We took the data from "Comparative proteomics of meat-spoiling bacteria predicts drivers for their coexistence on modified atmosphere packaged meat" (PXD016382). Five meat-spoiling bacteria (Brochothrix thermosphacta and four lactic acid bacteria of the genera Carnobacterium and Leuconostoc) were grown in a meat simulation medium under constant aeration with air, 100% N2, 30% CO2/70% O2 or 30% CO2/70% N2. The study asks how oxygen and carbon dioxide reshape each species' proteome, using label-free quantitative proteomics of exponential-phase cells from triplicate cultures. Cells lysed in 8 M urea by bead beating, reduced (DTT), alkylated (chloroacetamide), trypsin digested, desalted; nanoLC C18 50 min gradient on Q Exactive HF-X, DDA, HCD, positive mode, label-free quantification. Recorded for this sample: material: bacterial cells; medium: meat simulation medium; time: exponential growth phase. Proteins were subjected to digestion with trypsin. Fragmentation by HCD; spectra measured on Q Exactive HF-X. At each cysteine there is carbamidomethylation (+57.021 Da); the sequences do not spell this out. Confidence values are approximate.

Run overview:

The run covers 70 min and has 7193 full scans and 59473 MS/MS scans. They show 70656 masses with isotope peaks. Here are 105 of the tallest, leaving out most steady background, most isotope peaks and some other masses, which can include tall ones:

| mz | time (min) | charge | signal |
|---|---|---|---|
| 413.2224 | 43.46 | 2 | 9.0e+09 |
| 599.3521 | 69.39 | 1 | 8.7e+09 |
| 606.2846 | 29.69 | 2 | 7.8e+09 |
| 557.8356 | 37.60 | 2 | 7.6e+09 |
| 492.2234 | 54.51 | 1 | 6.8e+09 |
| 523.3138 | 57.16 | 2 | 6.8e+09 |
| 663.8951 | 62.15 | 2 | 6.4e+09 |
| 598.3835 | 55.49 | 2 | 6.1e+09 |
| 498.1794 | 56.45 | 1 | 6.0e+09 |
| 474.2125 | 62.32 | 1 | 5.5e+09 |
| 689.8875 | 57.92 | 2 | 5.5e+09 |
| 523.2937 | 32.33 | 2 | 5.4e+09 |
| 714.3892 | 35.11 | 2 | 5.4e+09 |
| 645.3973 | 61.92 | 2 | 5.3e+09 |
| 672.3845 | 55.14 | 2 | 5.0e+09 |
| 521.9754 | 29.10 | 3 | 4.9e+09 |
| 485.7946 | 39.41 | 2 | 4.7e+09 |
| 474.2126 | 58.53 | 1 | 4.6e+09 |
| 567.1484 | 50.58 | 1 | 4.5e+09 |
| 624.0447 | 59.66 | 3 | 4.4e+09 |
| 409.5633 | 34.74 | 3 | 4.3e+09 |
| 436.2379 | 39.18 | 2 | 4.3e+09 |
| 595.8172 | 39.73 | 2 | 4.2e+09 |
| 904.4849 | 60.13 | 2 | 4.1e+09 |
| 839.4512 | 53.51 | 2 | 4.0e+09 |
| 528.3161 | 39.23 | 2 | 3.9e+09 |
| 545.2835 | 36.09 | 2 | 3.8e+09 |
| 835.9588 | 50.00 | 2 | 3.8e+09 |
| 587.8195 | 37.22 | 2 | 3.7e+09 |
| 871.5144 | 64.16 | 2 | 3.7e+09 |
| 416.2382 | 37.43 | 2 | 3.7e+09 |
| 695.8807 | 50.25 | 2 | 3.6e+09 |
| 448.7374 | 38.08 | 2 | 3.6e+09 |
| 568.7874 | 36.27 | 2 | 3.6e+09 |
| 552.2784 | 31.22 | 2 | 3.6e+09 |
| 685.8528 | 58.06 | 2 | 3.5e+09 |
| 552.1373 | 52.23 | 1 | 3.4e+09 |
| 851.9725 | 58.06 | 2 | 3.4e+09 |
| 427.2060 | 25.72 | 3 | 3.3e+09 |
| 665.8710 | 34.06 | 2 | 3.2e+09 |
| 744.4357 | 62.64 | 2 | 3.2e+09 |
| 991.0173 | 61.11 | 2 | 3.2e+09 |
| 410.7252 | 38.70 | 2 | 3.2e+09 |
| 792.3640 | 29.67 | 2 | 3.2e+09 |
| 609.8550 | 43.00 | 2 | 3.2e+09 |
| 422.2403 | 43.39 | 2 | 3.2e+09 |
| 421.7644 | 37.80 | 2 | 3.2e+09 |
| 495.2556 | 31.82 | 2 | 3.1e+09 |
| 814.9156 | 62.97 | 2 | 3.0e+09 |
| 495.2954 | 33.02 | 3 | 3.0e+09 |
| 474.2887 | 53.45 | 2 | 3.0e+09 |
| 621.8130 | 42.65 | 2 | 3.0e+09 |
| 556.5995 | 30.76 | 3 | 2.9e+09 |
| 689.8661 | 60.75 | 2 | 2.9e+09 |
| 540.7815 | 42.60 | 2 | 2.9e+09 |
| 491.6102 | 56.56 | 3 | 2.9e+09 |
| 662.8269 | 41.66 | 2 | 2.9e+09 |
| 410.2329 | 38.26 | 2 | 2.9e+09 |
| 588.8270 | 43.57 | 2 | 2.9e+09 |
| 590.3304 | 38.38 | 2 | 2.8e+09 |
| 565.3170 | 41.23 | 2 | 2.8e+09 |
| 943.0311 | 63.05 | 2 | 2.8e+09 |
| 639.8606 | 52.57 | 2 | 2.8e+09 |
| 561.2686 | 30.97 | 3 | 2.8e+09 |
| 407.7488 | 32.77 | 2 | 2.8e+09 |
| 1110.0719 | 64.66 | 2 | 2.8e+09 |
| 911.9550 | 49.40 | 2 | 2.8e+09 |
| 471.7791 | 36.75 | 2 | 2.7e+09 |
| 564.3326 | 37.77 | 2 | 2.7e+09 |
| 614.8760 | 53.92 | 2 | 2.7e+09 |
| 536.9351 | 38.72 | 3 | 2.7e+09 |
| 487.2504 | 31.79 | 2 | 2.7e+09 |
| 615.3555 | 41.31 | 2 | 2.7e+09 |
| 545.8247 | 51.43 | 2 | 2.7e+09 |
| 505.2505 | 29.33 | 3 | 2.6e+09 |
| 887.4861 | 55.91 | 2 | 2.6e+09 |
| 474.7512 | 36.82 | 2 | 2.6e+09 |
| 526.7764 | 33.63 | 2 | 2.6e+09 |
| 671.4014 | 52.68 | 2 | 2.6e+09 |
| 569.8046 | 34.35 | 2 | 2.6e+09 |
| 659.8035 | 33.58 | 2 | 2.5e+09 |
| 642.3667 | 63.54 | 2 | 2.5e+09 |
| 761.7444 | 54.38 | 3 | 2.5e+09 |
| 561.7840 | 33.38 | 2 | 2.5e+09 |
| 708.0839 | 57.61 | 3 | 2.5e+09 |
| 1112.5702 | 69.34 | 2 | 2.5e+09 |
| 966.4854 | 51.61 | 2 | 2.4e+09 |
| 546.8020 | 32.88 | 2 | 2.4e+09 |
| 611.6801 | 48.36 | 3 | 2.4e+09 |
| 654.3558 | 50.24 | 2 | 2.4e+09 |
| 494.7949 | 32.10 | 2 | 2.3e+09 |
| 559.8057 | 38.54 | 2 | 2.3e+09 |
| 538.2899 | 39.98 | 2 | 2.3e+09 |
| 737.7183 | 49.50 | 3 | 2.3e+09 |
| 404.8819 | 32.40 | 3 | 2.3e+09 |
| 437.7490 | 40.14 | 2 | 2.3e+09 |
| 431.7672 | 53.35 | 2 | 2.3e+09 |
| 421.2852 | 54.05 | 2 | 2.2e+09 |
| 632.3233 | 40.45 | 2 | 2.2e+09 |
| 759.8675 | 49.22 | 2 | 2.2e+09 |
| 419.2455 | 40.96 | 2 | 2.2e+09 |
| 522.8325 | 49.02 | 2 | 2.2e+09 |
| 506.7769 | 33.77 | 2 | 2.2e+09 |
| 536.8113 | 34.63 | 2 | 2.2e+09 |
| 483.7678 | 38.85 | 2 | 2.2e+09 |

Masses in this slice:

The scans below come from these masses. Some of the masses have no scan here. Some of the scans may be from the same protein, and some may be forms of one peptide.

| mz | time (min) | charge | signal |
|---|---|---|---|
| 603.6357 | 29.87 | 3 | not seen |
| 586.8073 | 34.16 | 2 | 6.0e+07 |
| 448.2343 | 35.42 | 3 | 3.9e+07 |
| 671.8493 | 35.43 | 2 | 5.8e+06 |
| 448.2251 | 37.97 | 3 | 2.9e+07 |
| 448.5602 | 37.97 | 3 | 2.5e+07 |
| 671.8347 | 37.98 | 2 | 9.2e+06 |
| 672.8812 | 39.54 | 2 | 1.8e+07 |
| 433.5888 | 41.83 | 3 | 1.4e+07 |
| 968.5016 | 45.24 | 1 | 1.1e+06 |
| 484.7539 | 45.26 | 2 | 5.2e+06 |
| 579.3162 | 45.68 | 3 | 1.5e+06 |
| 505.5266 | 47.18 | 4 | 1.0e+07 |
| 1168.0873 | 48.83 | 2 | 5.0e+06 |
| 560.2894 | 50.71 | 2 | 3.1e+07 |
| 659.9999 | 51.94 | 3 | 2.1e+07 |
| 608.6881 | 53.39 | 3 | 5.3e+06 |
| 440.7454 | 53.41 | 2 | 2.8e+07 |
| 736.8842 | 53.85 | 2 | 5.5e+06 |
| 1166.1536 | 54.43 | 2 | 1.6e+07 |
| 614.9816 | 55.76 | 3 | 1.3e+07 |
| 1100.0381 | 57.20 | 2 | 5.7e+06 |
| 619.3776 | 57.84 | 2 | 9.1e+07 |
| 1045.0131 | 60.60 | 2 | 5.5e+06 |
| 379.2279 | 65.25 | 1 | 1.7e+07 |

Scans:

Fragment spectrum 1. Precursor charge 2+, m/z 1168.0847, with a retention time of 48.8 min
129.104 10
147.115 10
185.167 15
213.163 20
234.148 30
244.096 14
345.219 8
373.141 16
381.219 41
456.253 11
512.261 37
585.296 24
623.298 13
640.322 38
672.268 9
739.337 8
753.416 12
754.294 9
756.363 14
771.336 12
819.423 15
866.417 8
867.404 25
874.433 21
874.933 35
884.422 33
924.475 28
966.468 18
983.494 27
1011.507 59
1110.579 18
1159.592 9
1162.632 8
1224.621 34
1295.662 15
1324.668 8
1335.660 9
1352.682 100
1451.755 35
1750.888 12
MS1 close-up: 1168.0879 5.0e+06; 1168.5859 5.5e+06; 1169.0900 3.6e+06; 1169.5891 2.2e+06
What each peak is:
147.115	y1
234.148	y2
381.219	y3
512.261	y4
640.322	y5
924.475	y8
1011.507	y9
1110.579	y10
1224.621	y11
1295.662	y12
1352.682	y13
1451.755	y14
1750.888	y17
213.163	b2
456.253	b4
585.296	b5
756.363	b7
884.422	b8
983.494	b9
1324.668	b13
129.104	y1-H2O
623.298	y5-NH3
1335.660	y13-NH3
739.337	b7-NH3
866.417	b8-H2O
867.404	b8-NH3
966.468	b9-NH3
185.167	a2
244.096	int. DQ
373.141	int. DQE
Top candidate: IVDQEGNQVGANVSGNIQMFSK - firm
Source protein: Acetate--CoA ligase (CKN69_03055, A0A7Z8D253)

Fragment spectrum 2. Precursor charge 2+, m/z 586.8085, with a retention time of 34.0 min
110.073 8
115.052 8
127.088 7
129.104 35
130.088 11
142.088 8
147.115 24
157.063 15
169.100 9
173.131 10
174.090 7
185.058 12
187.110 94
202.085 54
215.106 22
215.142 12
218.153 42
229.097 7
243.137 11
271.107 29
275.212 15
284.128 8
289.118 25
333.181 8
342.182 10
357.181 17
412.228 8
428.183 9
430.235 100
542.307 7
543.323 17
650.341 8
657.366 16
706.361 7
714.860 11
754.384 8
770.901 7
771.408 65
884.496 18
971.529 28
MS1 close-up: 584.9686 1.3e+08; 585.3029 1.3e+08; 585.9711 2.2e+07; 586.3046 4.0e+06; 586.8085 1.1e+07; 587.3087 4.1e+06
What each peak is:
147.115	y1
218.153	y2
333.181	y3
430.235	y4
543.323	y5
657.366	y6
771.408	y7
884.496	y8
971.529	y9
202.085	b2
289.118	b3
129.104	y1-H2O
130.088	y1-NH3
412.228	y4-H2O
754.384	y7-NH3
185.058	b2-NH3
271.107	b3-H2O
174.090	a2
229.097	int. NN
284.128	int. PDA
342.182	int. LNN
Top candidate: SNSLNNLPDAK - firm
Source protein: Acetate--CoA ligase (CKN69_03055, A0A7Z8D253)

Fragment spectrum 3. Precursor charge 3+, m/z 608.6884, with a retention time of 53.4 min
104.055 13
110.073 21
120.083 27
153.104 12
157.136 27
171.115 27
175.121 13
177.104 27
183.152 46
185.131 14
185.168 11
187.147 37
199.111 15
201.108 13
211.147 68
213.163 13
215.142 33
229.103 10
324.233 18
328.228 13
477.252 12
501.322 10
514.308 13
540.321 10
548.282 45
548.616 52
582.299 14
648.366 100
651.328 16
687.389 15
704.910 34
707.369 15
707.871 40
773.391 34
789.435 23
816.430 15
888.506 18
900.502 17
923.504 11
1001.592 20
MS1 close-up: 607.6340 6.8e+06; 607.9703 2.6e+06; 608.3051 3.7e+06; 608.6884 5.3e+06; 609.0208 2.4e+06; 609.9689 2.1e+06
What each peak is:
175.121	y1
900.502	y8
648.366	y12++
704.910	y13++
816.430	b16-NH3++
177.104	a2
120.083	imm. F
Top candidate: GFPLLPIANPAKENVSR at M+1 - tentative
Source protein: Acetate--CoA ligase (CKN69_03055, A0A7Z8D253), if the peptide is right

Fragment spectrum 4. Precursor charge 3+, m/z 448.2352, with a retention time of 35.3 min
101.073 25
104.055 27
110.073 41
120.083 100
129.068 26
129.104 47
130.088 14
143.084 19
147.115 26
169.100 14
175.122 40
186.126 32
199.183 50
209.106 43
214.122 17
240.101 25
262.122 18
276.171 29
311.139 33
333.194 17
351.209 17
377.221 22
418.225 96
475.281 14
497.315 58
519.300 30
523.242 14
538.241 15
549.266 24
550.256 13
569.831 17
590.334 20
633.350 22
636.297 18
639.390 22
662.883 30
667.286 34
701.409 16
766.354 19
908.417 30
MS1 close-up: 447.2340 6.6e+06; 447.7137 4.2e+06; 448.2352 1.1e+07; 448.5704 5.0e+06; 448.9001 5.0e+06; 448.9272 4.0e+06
What each peak is:
175.122	y1
418.225	y3
549.266	y4
636.297	y5
908.417	y8
523.242	y9++
199.183	a2
104.055	imm. M
110.073	imm. H
Top candidate: LIAHSANSMGWR - firm
Source protein: Acetate--CoA ligase (CKN69_03055, A0A7Z8D253)

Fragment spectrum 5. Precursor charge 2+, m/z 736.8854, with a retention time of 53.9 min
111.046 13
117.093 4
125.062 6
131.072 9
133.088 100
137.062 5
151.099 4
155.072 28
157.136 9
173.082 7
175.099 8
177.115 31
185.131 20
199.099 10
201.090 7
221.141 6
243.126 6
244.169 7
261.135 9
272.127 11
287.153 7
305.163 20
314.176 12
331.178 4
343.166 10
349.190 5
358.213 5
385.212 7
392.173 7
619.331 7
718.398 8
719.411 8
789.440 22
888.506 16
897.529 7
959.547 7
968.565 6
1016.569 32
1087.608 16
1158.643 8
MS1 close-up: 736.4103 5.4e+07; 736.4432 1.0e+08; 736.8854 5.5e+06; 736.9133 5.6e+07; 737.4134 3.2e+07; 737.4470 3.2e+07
What each peak is: nothing assigned
Top candidate: YEPLNLYTNFAK - tentative
Source protein: Acetate--CoA ligase (CKN69_03055, A0A7Z8D253), if the peptide is right

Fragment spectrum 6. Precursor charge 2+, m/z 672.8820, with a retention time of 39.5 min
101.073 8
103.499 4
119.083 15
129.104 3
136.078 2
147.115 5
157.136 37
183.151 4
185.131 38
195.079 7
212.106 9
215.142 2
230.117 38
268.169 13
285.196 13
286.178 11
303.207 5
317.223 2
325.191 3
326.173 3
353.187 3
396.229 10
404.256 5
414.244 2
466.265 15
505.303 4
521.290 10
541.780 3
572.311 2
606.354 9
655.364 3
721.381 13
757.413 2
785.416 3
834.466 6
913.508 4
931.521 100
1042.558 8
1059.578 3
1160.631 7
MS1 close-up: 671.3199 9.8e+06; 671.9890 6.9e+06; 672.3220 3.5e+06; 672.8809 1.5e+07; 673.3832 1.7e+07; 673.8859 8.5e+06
What each peak is:
147.115	y1
317.223	y3
404.256	y4
505.303	y5
606.354	y6
721.381	y7
834.466	y8
931.521	y9
466.265	y9++
1059.578	y10
1160.631	y11
185.131	b2
286.178	b3
414.244	b4
129.104	y1-H2O
913.508	y9-H2O
1042.558	y10-NH3
521.290	y10-H2O++
572.311	y11-NH3++
268.169	b3-H2O
396.229	b4-H2O
157.136	a2
212.106	int. TQ-H2O
215.142	int. LT
230.117	int. TQ
326.173	int. PID
101.073	imm. Q
Top candidate: ALTQPIDTTSGIK - firm
Source protein: SGNH/GDSL hydrolase family protein (CKN69_02015, A0A2R7ZZ17)

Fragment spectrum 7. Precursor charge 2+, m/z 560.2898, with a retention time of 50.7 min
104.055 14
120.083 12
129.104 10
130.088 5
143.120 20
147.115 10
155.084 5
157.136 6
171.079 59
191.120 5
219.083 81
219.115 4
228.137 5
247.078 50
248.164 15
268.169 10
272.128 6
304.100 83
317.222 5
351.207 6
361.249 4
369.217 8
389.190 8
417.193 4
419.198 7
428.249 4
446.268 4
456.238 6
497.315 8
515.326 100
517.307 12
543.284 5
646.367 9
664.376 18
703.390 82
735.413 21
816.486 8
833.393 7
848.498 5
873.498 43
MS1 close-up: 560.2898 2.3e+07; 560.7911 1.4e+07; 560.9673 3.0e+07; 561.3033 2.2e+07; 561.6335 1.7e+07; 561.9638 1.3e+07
What each peak is:
147.115	y1
248.164	y2
361.249	y3
515.326	y5
646.367	y6
703.390	y7
873.498	y9
247.078	b2
304.100	b3
129.104	y1-H2O
130.088	y1-NH3
497.315	y5-H2O
428.249	y9-H2O++
219.083	a2
155.084	int. PG
228.137	int. GIG
268.169	int. PGL
369.217	int. PGLT
104.055	imm. M
Top candidate: DMGIGMPGLTK - firm
Source protein: Acetate--CoA ligase (CKN69_03055, A0A7Z8D253)
Another precursor seems to contribute: MNKTASEALAFAEAVK, 3+, precursor 560.97. Ions: y3 317.222, y4 446.268, y5 517.307, y6 664.376, y7 735.413, b8 833.393, y8 848.498

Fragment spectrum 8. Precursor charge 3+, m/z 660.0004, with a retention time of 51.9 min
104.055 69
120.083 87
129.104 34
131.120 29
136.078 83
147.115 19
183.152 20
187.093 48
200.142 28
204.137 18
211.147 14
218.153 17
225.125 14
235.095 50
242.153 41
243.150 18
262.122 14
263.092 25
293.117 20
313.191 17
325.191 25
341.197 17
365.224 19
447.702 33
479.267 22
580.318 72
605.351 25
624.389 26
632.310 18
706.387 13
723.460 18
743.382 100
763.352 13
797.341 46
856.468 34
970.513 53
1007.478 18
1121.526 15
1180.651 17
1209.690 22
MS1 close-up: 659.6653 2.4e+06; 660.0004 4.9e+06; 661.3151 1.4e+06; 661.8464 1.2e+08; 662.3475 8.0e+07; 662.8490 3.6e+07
What each peak is:
147.115	y1
218.153	y2
365.224	y3
479.267	y4
580.318	y5
743.382	y6
856.468	y7
970.513	y8
1180.651	y10
263.092	b2
797.341	b6
447.702	b7++
1007.478	b8
1121.526	b9
129.104	y1-H2O
200.142	y2-H2O
235.095	a2
183.152	int. PL-CO
211.147	int. PL
243.150	int. NK
262.122	int. NF
293.117	int. YE
325.191	int. PLN
104.055	imm. M
120.083	imm. F
136.078	imm. Y
Top candidate: MMNKYEPLNLYTNFAK at M+1 - firm
Source protein: Acetate--CoA ligase (CKN69_03055, A0A7Z8D253)

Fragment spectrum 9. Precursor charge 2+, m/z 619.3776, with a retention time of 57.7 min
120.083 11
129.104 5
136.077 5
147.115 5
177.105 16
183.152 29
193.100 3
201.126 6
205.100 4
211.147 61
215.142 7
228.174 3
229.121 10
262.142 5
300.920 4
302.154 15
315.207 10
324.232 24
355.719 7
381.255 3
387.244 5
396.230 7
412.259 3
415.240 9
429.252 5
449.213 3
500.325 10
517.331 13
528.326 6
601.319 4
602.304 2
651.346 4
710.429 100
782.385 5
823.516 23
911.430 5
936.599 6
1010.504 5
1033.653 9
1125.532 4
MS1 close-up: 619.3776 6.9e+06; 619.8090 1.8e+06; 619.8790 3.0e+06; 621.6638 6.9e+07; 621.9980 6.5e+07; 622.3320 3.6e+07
What each peak is:
147.115	y1
315.207	y3
429.252	y4
710.429	y7
355.719	y7++
823.516	y8
412.259	y8++
936.599	y9
1033.653	y10
517.331	y10++
205.100	b2
302.154	b3
415.240	b4
528.326	b5
129.104	y1-H2O
201.126	y2-NH3
177.105	a2
387.244	a4
183.152	int. PL-CO
211.147	int. PL
324.232	int. PLL
396.230	int. PIAN
120.083	imm. F
Top candidate: GFPLLPIANPAK - firm
Source protein: Acetate--CoA ligase (CKN69_03055, A0A7Z8D253)

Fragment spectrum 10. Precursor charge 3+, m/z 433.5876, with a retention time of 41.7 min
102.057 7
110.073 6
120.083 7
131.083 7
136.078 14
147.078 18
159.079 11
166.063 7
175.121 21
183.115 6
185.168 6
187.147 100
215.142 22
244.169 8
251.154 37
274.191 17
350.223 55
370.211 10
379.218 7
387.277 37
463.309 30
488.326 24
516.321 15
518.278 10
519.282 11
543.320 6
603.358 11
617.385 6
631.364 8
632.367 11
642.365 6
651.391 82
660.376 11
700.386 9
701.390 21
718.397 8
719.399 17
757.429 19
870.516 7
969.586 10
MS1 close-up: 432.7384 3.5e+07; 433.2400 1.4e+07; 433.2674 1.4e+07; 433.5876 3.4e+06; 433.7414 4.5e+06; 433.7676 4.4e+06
What each peak is: nothing assigned
Top candidate: no confident match

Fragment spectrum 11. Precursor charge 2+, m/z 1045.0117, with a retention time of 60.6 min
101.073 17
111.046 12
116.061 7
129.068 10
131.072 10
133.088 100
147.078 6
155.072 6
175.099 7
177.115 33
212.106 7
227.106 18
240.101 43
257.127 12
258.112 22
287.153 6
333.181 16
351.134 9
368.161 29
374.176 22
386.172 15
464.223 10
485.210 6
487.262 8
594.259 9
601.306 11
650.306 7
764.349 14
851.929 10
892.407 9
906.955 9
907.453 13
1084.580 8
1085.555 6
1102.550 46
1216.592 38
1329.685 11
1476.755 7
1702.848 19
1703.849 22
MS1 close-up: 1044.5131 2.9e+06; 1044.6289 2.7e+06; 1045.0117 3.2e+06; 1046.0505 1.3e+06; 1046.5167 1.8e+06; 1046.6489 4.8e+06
What each peak is:
333.181	y3
464.223	y4
650.306	y5
764.349	y6
892.407	y7
1102.550	y9
1216.592	y10
1329.685	y11
1476.755	y12
1702.848	y14
851.929	y14++
258.112	b2
386.172	b3
906.955	y15-H2O++
907.453	y15-NH3++
240.101	b2-H2O
368.161	b3-H2O
594.259	b5-H2O
212.106	int. NP
227.106	int. PE
257.127	int. QQ
374.176	int. PEF
487.262	int. PEFI
601.306	int. PEFIN
101.073	imm. Q
1703.849	y14 isotope
Top candidate: EQQPEFINPLQNWMGEK at M+1 - firm
Source protein: SGNH/GDSL hydrolase family protein (CKN69_02015, A0A2R7ZZ17)

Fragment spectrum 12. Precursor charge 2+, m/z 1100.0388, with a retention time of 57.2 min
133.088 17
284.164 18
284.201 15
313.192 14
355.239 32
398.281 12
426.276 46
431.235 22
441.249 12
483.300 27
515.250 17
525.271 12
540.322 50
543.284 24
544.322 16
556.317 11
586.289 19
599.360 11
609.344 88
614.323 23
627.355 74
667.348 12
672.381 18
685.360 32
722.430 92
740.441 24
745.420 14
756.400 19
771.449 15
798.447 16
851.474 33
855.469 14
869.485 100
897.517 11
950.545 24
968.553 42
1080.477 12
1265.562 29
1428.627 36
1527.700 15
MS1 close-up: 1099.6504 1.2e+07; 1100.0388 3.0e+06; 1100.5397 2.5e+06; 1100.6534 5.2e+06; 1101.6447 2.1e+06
What each peak is:
1080.477	y9
1265.562	y11
1428.627	y12
1527.700	y13
284.164	b3
431.235	b4
544.322	b5
672.381	b6
771.449	b7
Top candidate: SPVFLQVYGQSECGPMIMR - good
Source protein: Acetate--CoA ligase (CKN69_03055, A0A7Z8D253)

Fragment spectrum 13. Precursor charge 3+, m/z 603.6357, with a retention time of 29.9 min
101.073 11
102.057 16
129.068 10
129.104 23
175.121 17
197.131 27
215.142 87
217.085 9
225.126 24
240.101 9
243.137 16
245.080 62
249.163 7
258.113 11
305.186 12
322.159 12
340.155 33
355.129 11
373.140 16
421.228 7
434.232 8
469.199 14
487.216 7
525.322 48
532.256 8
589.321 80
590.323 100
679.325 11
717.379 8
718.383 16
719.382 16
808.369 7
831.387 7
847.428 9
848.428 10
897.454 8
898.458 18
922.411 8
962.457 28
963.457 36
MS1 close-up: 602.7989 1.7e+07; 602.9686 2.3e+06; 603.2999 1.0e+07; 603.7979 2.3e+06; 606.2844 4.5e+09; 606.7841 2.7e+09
What each peak is:
175.121	y1
532.256	y4
679.325	y5
808.369	y6
922.411	y7
831.387	y13-NH3++
101.073	imm. Q
102.057	imm. E
Top candidate: KQEEKEINEFENNR at M+2 - good
Source protein: SGNH/GDSL hydrolase family protein (CKN69_02015, A0A2R7ZZ17)

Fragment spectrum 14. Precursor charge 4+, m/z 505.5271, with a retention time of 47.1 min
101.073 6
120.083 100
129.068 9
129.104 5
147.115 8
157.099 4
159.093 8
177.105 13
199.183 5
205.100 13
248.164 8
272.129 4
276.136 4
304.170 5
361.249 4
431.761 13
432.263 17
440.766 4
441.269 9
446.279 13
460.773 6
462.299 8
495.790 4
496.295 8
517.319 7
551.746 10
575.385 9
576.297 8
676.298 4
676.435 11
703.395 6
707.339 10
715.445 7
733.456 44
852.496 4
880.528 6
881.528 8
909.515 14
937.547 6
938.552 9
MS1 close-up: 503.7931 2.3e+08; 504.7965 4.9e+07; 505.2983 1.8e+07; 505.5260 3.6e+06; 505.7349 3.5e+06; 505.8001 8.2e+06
What each peak is:
446.279	y4
517.319	y5
703.395	y6
199.183	a2
120.083	imm. F
159.093	imm. W
Top candidate: ILETHPNHFVQWASLAR - tentative
Source protein: Acetate--CoA ligase (CKN69_03055, A0A7Z8D253), if the peptide is right

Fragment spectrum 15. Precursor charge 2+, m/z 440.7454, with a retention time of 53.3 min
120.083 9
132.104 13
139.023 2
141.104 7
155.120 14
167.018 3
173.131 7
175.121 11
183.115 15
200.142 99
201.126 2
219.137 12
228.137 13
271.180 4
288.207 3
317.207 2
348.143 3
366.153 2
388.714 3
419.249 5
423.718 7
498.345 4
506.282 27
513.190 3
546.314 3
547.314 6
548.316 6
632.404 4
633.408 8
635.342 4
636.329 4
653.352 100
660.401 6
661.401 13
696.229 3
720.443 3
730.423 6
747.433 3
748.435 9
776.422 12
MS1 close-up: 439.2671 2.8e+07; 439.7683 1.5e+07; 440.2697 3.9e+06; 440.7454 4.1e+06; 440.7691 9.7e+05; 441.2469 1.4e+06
What each peak is:
175.121	y1
288.207	y2
419.249	y3
506.282	y4
653.352	y5
228.137	b2
271.180	y2-NH3
635.342	y5-H2O
636.329	y5-NH3
748.435	y6-H2O
200.142	a2
348.143	int. FSM-H2O
366.153	int. FSM
120.083	imm. F
Top candidate: NIFSMIR - firm
Source protein: Acetate--CoA ligase (CKN69_03055, A0A7Z8D253)

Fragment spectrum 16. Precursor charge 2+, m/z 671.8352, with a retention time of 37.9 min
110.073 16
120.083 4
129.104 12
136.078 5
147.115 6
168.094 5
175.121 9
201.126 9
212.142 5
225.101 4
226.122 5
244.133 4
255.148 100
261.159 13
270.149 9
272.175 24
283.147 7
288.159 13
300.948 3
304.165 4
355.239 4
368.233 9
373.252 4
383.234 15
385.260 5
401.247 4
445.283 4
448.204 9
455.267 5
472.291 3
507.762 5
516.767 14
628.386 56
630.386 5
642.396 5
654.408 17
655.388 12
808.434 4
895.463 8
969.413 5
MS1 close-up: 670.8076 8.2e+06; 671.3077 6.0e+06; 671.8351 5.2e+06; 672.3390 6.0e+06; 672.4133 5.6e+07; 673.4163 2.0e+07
What each peak is:
147.115	y1
261.159	y2
445.283	y4
808.434	y7
895.463	y8
516.767	y9++
448.204	b3
129.104	y1-H2O
244.133	y2-NH3
507.762	y9-H2O++
283.147	a2
110.073	imm. H
120.083	imm. F
136.078	imm. Y
Top candidate: FYHSTFDAINK - firm
Source protein: Acetate--CoA ligase (CKN69_03055, A0A7Z8D253)

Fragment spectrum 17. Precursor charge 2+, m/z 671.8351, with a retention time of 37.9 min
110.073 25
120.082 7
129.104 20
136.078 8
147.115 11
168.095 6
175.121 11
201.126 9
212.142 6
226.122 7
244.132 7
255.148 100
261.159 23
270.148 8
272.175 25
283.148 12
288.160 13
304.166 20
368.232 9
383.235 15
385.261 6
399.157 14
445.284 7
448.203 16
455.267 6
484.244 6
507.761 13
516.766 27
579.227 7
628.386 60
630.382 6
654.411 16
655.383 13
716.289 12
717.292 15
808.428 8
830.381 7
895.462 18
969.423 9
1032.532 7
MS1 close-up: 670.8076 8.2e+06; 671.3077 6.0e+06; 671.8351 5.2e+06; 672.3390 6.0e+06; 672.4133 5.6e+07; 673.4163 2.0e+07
The same precursor as scan 16 and at about the same time. Recurring here: that scan's b3, y1, y2, y4, y7, y8 and y9++.
What each peak is:
147.115	y1
261.159	y2
445.284	y4
808.428	y7
895.462	y8
1032.532	y9
516.766	y9++
448.203	b3
969.423	b8
129.104	y1-H2O
244.132	y2-NH3
507.761	y9-H2O++
283.148	a2
110.073	imm. H
120.082	imm. F
136.078	imm. Y
Top candidate: FYHSTFDAINK - firm
Source protein: Acetate--CoA ligase (CKN69_03055, A0A7Z8D253)

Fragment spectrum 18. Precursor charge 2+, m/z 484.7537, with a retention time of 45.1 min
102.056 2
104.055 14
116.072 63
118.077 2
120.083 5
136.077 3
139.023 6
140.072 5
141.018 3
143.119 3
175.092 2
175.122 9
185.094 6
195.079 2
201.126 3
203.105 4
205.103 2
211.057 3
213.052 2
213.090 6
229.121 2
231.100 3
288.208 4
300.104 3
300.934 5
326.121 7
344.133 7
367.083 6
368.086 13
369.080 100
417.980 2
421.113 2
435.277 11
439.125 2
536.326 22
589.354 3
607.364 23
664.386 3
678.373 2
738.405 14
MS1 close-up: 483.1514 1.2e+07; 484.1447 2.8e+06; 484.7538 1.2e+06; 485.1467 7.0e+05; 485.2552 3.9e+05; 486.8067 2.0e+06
What each peak is:
175.122	y1
288.208	y2
435.277	y3
536.326	y4
607.364	y5
738.405	y6
231.100	b2
589.354	y5-H2O
213.090	b2-H2O
344.133	b3-H2O
102.056	a1
203.105	a2
104.055	imm. M
120.083	imm. F
Top candidate: ETMATFLR - firm
Source protein: Acetate--CoA ligase (CKN69_03055, A0A7Z8D253)

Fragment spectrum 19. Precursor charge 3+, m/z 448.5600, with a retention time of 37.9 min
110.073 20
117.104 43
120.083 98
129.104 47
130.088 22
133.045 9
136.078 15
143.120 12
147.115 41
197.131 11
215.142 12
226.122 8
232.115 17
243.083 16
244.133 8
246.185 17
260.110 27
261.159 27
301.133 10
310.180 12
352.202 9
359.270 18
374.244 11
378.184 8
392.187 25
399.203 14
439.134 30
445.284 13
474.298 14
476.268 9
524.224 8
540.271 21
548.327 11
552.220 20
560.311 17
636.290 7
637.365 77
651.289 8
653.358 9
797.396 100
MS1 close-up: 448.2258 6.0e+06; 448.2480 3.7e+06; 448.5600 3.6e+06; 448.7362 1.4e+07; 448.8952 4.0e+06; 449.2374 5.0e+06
What each peak is:
147.115	y1
261.159	y2
374.244	y3
445.284	y4
560.311	y5
399.203	y10+++
636.290	b5
129.104	y1-H2O
130.088	y1-NH3
244.133	y2-NH3
110.073	imm. H
120.083	imm. F
136.078	imm. Y
Top candidate: FYHSTFDAINK at M+1 - firm
Source protein: Acetate--CoA ligase (CKN69_03055, A0A7Z8D253)

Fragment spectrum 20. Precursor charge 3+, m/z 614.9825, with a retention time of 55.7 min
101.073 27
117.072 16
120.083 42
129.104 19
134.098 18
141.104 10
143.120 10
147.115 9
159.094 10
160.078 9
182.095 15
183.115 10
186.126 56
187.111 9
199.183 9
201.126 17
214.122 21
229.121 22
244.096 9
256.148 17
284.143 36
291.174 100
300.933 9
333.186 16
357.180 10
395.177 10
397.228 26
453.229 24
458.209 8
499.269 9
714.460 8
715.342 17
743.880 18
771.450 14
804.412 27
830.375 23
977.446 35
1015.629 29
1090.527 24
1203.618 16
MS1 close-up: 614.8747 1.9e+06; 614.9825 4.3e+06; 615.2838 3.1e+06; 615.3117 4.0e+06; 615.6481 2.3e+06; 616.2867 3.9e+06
What each peak is:
147.115	y1
499.269	y4
715.342	y6
830.375	y7
977.446	y8
1090.527	y9
1203.618	y10
743.880	y12++
229.121	b2
357.180	b3
129.104	y1-H2O
201.126	a2
397.228	int. PWL
101.073	imm. Q
120.083	imm. F
159.094	imm. W
Top candidate: LDQPWLLFDSETNHK - firm
Source protein: Acetate--CoA ligase (CKN69_03055, A0A7Z8D253)

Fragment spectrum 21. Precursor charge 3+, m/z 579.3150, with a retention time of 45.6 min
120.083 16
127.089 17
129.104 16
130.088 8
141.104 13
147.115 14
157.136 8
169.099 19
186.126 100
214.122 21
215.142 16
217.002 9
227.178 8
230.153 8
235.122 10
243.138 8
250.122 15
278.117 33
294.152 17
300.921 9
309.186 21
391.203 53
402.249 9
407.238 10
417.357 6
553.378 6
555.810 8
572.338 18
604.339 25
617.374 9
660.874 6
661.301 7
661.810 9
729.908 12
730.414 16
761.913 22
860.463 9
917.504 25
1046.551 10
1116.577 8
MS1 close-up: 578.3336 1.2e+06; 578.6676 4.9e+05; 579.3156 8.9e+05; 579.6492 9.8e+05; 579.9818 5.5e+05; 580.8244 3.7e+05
What each peak is:
147.115	y1
294.152	y2
407.238	y3
617.374	y5
309.186	y5++
860.463	y7
555.810	y9++
604.339	y10++
660.874	y11++
761.913	y13++
214.122	b2
129.104	y1-H2O
130.088	y1-NH3
230.153	y2-CH4SO
553.378	y5-CH4SO
572.338	y10-CH4SO++
729.908	y13-CH4SO++
186.126	a2
227.178	int. II
235.122	int. PH
730.414	y13-CH4SO++ isotope
Top candidate: NVSDLPHINEPIIM[Oxidation]K - firm
Source protein: Acetate--CoA ligase (CKN69_03055, A0A7Z8D253)

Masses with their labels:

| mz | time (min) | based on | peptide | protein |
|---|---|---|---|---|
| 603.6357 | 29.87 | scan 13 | KQEEKEINEFENNR at M+2 | SGNH/GDSL hydrolase family protein (A0A2R7ZZ17) |
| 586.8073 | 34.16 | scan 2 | SNSLNNLPDAK | Acetate--CoA ligase (A0A7Z8D253) |
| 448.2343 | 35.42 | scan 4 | LIAHSANSMGWR | Acetate--CoA ligase (A0A7Z8D253) |
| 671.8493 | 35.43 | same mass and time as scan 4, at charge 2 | LIAHSANSMGWR | Acetate--CoA ligase (A0A7Z8D253) |
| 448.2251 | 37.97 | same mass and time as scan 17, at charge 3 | FYHSTFDAINK | Acetate--CoA ligase (A0A7Z8D253) |
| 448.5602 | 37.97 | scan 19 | FYHSTFDAINK at M+1 | Acetate--CoA ligase (A0A7Z8D253) |
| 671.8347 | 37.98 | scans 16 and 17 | FYHSTFDAINK | Acetate--CoA ligase (A0A7Z8D253) |
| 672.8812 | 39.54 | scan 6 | ALTQPIDTTSGIK | SGNH/GDSL hydrolase family protein (A0A2R7ZZ17) |
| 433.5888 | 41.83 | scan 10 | unassigned | - |
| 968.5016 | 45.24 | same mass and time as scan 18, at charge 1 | ETMATFLR | Acetate--CoA ligase (A0A7Z8D253) |
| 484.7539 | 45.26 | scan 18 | ETMATFLR | Acetate--CoA ligase (A0A7Z8D253) |
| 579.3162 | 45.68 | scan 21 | NVSDLPHINEPIIM[Oxidation]K | Acetate--CoA ligase (A0A7Z8D253) |
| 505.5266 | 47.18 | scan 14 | ILETHPNHFVQWASLAR (uncertain) | Acetate--CoA ligase (A0A7Z8D253), if the peptide is right |
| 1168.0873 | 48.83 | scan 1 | IVDQEGNQVGANVSGNIQMFSK | Acetate--CoA ligase (A0A7Z8D253) |
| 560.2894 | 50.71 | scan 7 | DMGIGMPGLTK | Acetate--CoA ligase (A0A7Z8D253) |
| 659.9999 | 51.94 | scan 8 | MMNKYEPLNLYTNFAK at M+1 | Acetate--CoA ligase (A0A7Z8D253) |
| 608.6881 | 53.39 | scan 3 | GFPLLPIANPAKENVSR at M+1 (only a guess) | Acetate--CoA ligase (A0A7Z8D253), if the peptide is right |
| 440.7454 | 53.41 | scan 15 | NIFSMIR | Acetate--CoA ligase (A0A7Z8D253) |
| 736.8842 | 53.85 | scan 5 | YEPLNLYTNFAK (uncertain) | Acetate--CoA ligase (A0A7Z8D253), if the peptide is right |
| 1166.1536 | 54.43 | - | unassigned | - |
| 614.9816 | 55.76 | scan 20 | LDQPWLLFDSETNHK | Acetate--CoA ligase (A0A7Z8D253) |
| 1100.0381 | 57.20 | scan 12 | SPVFLQVYGQSECGPMIMR | Acetate--CoA ligase (A0A7Z8D253) |
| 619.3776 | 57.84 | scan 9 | GFPLLPIANPAK | Acetate--CoA ligase (A0A7Z8D253) |
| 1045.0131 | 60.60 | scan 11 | EQQPEFINPLQNWMGEK at M+1 | SGNH/GDSL hydrolase family protein (A0A2R7ZZ17) |
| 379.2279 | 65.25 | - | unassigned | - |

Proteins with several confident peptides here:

- Scans 1, 2, 4, 7, 8, 9, 12, 15, 16, 17, 18, 19, 20 and 21: 12 peptides of Acetate--CoA ligase (CKN69_03055, A0A7Z8D253). These scans cover residues 1-16, 112-137, 178-189, 195-201, 228-239, 280-298, 304-322, 336-346, 349-370 and 469-483 of its 507 residues. Scans 3, 5 and 14 may belong here too.
- Scans 6, 11 and 13: 3 peptides of SGNH/GDSL hydrolase family protein (CKN69_02015, A0A2R7ZZ17). These scans cover residues 51-64, 92-108 and 269-281 of its 281 residues.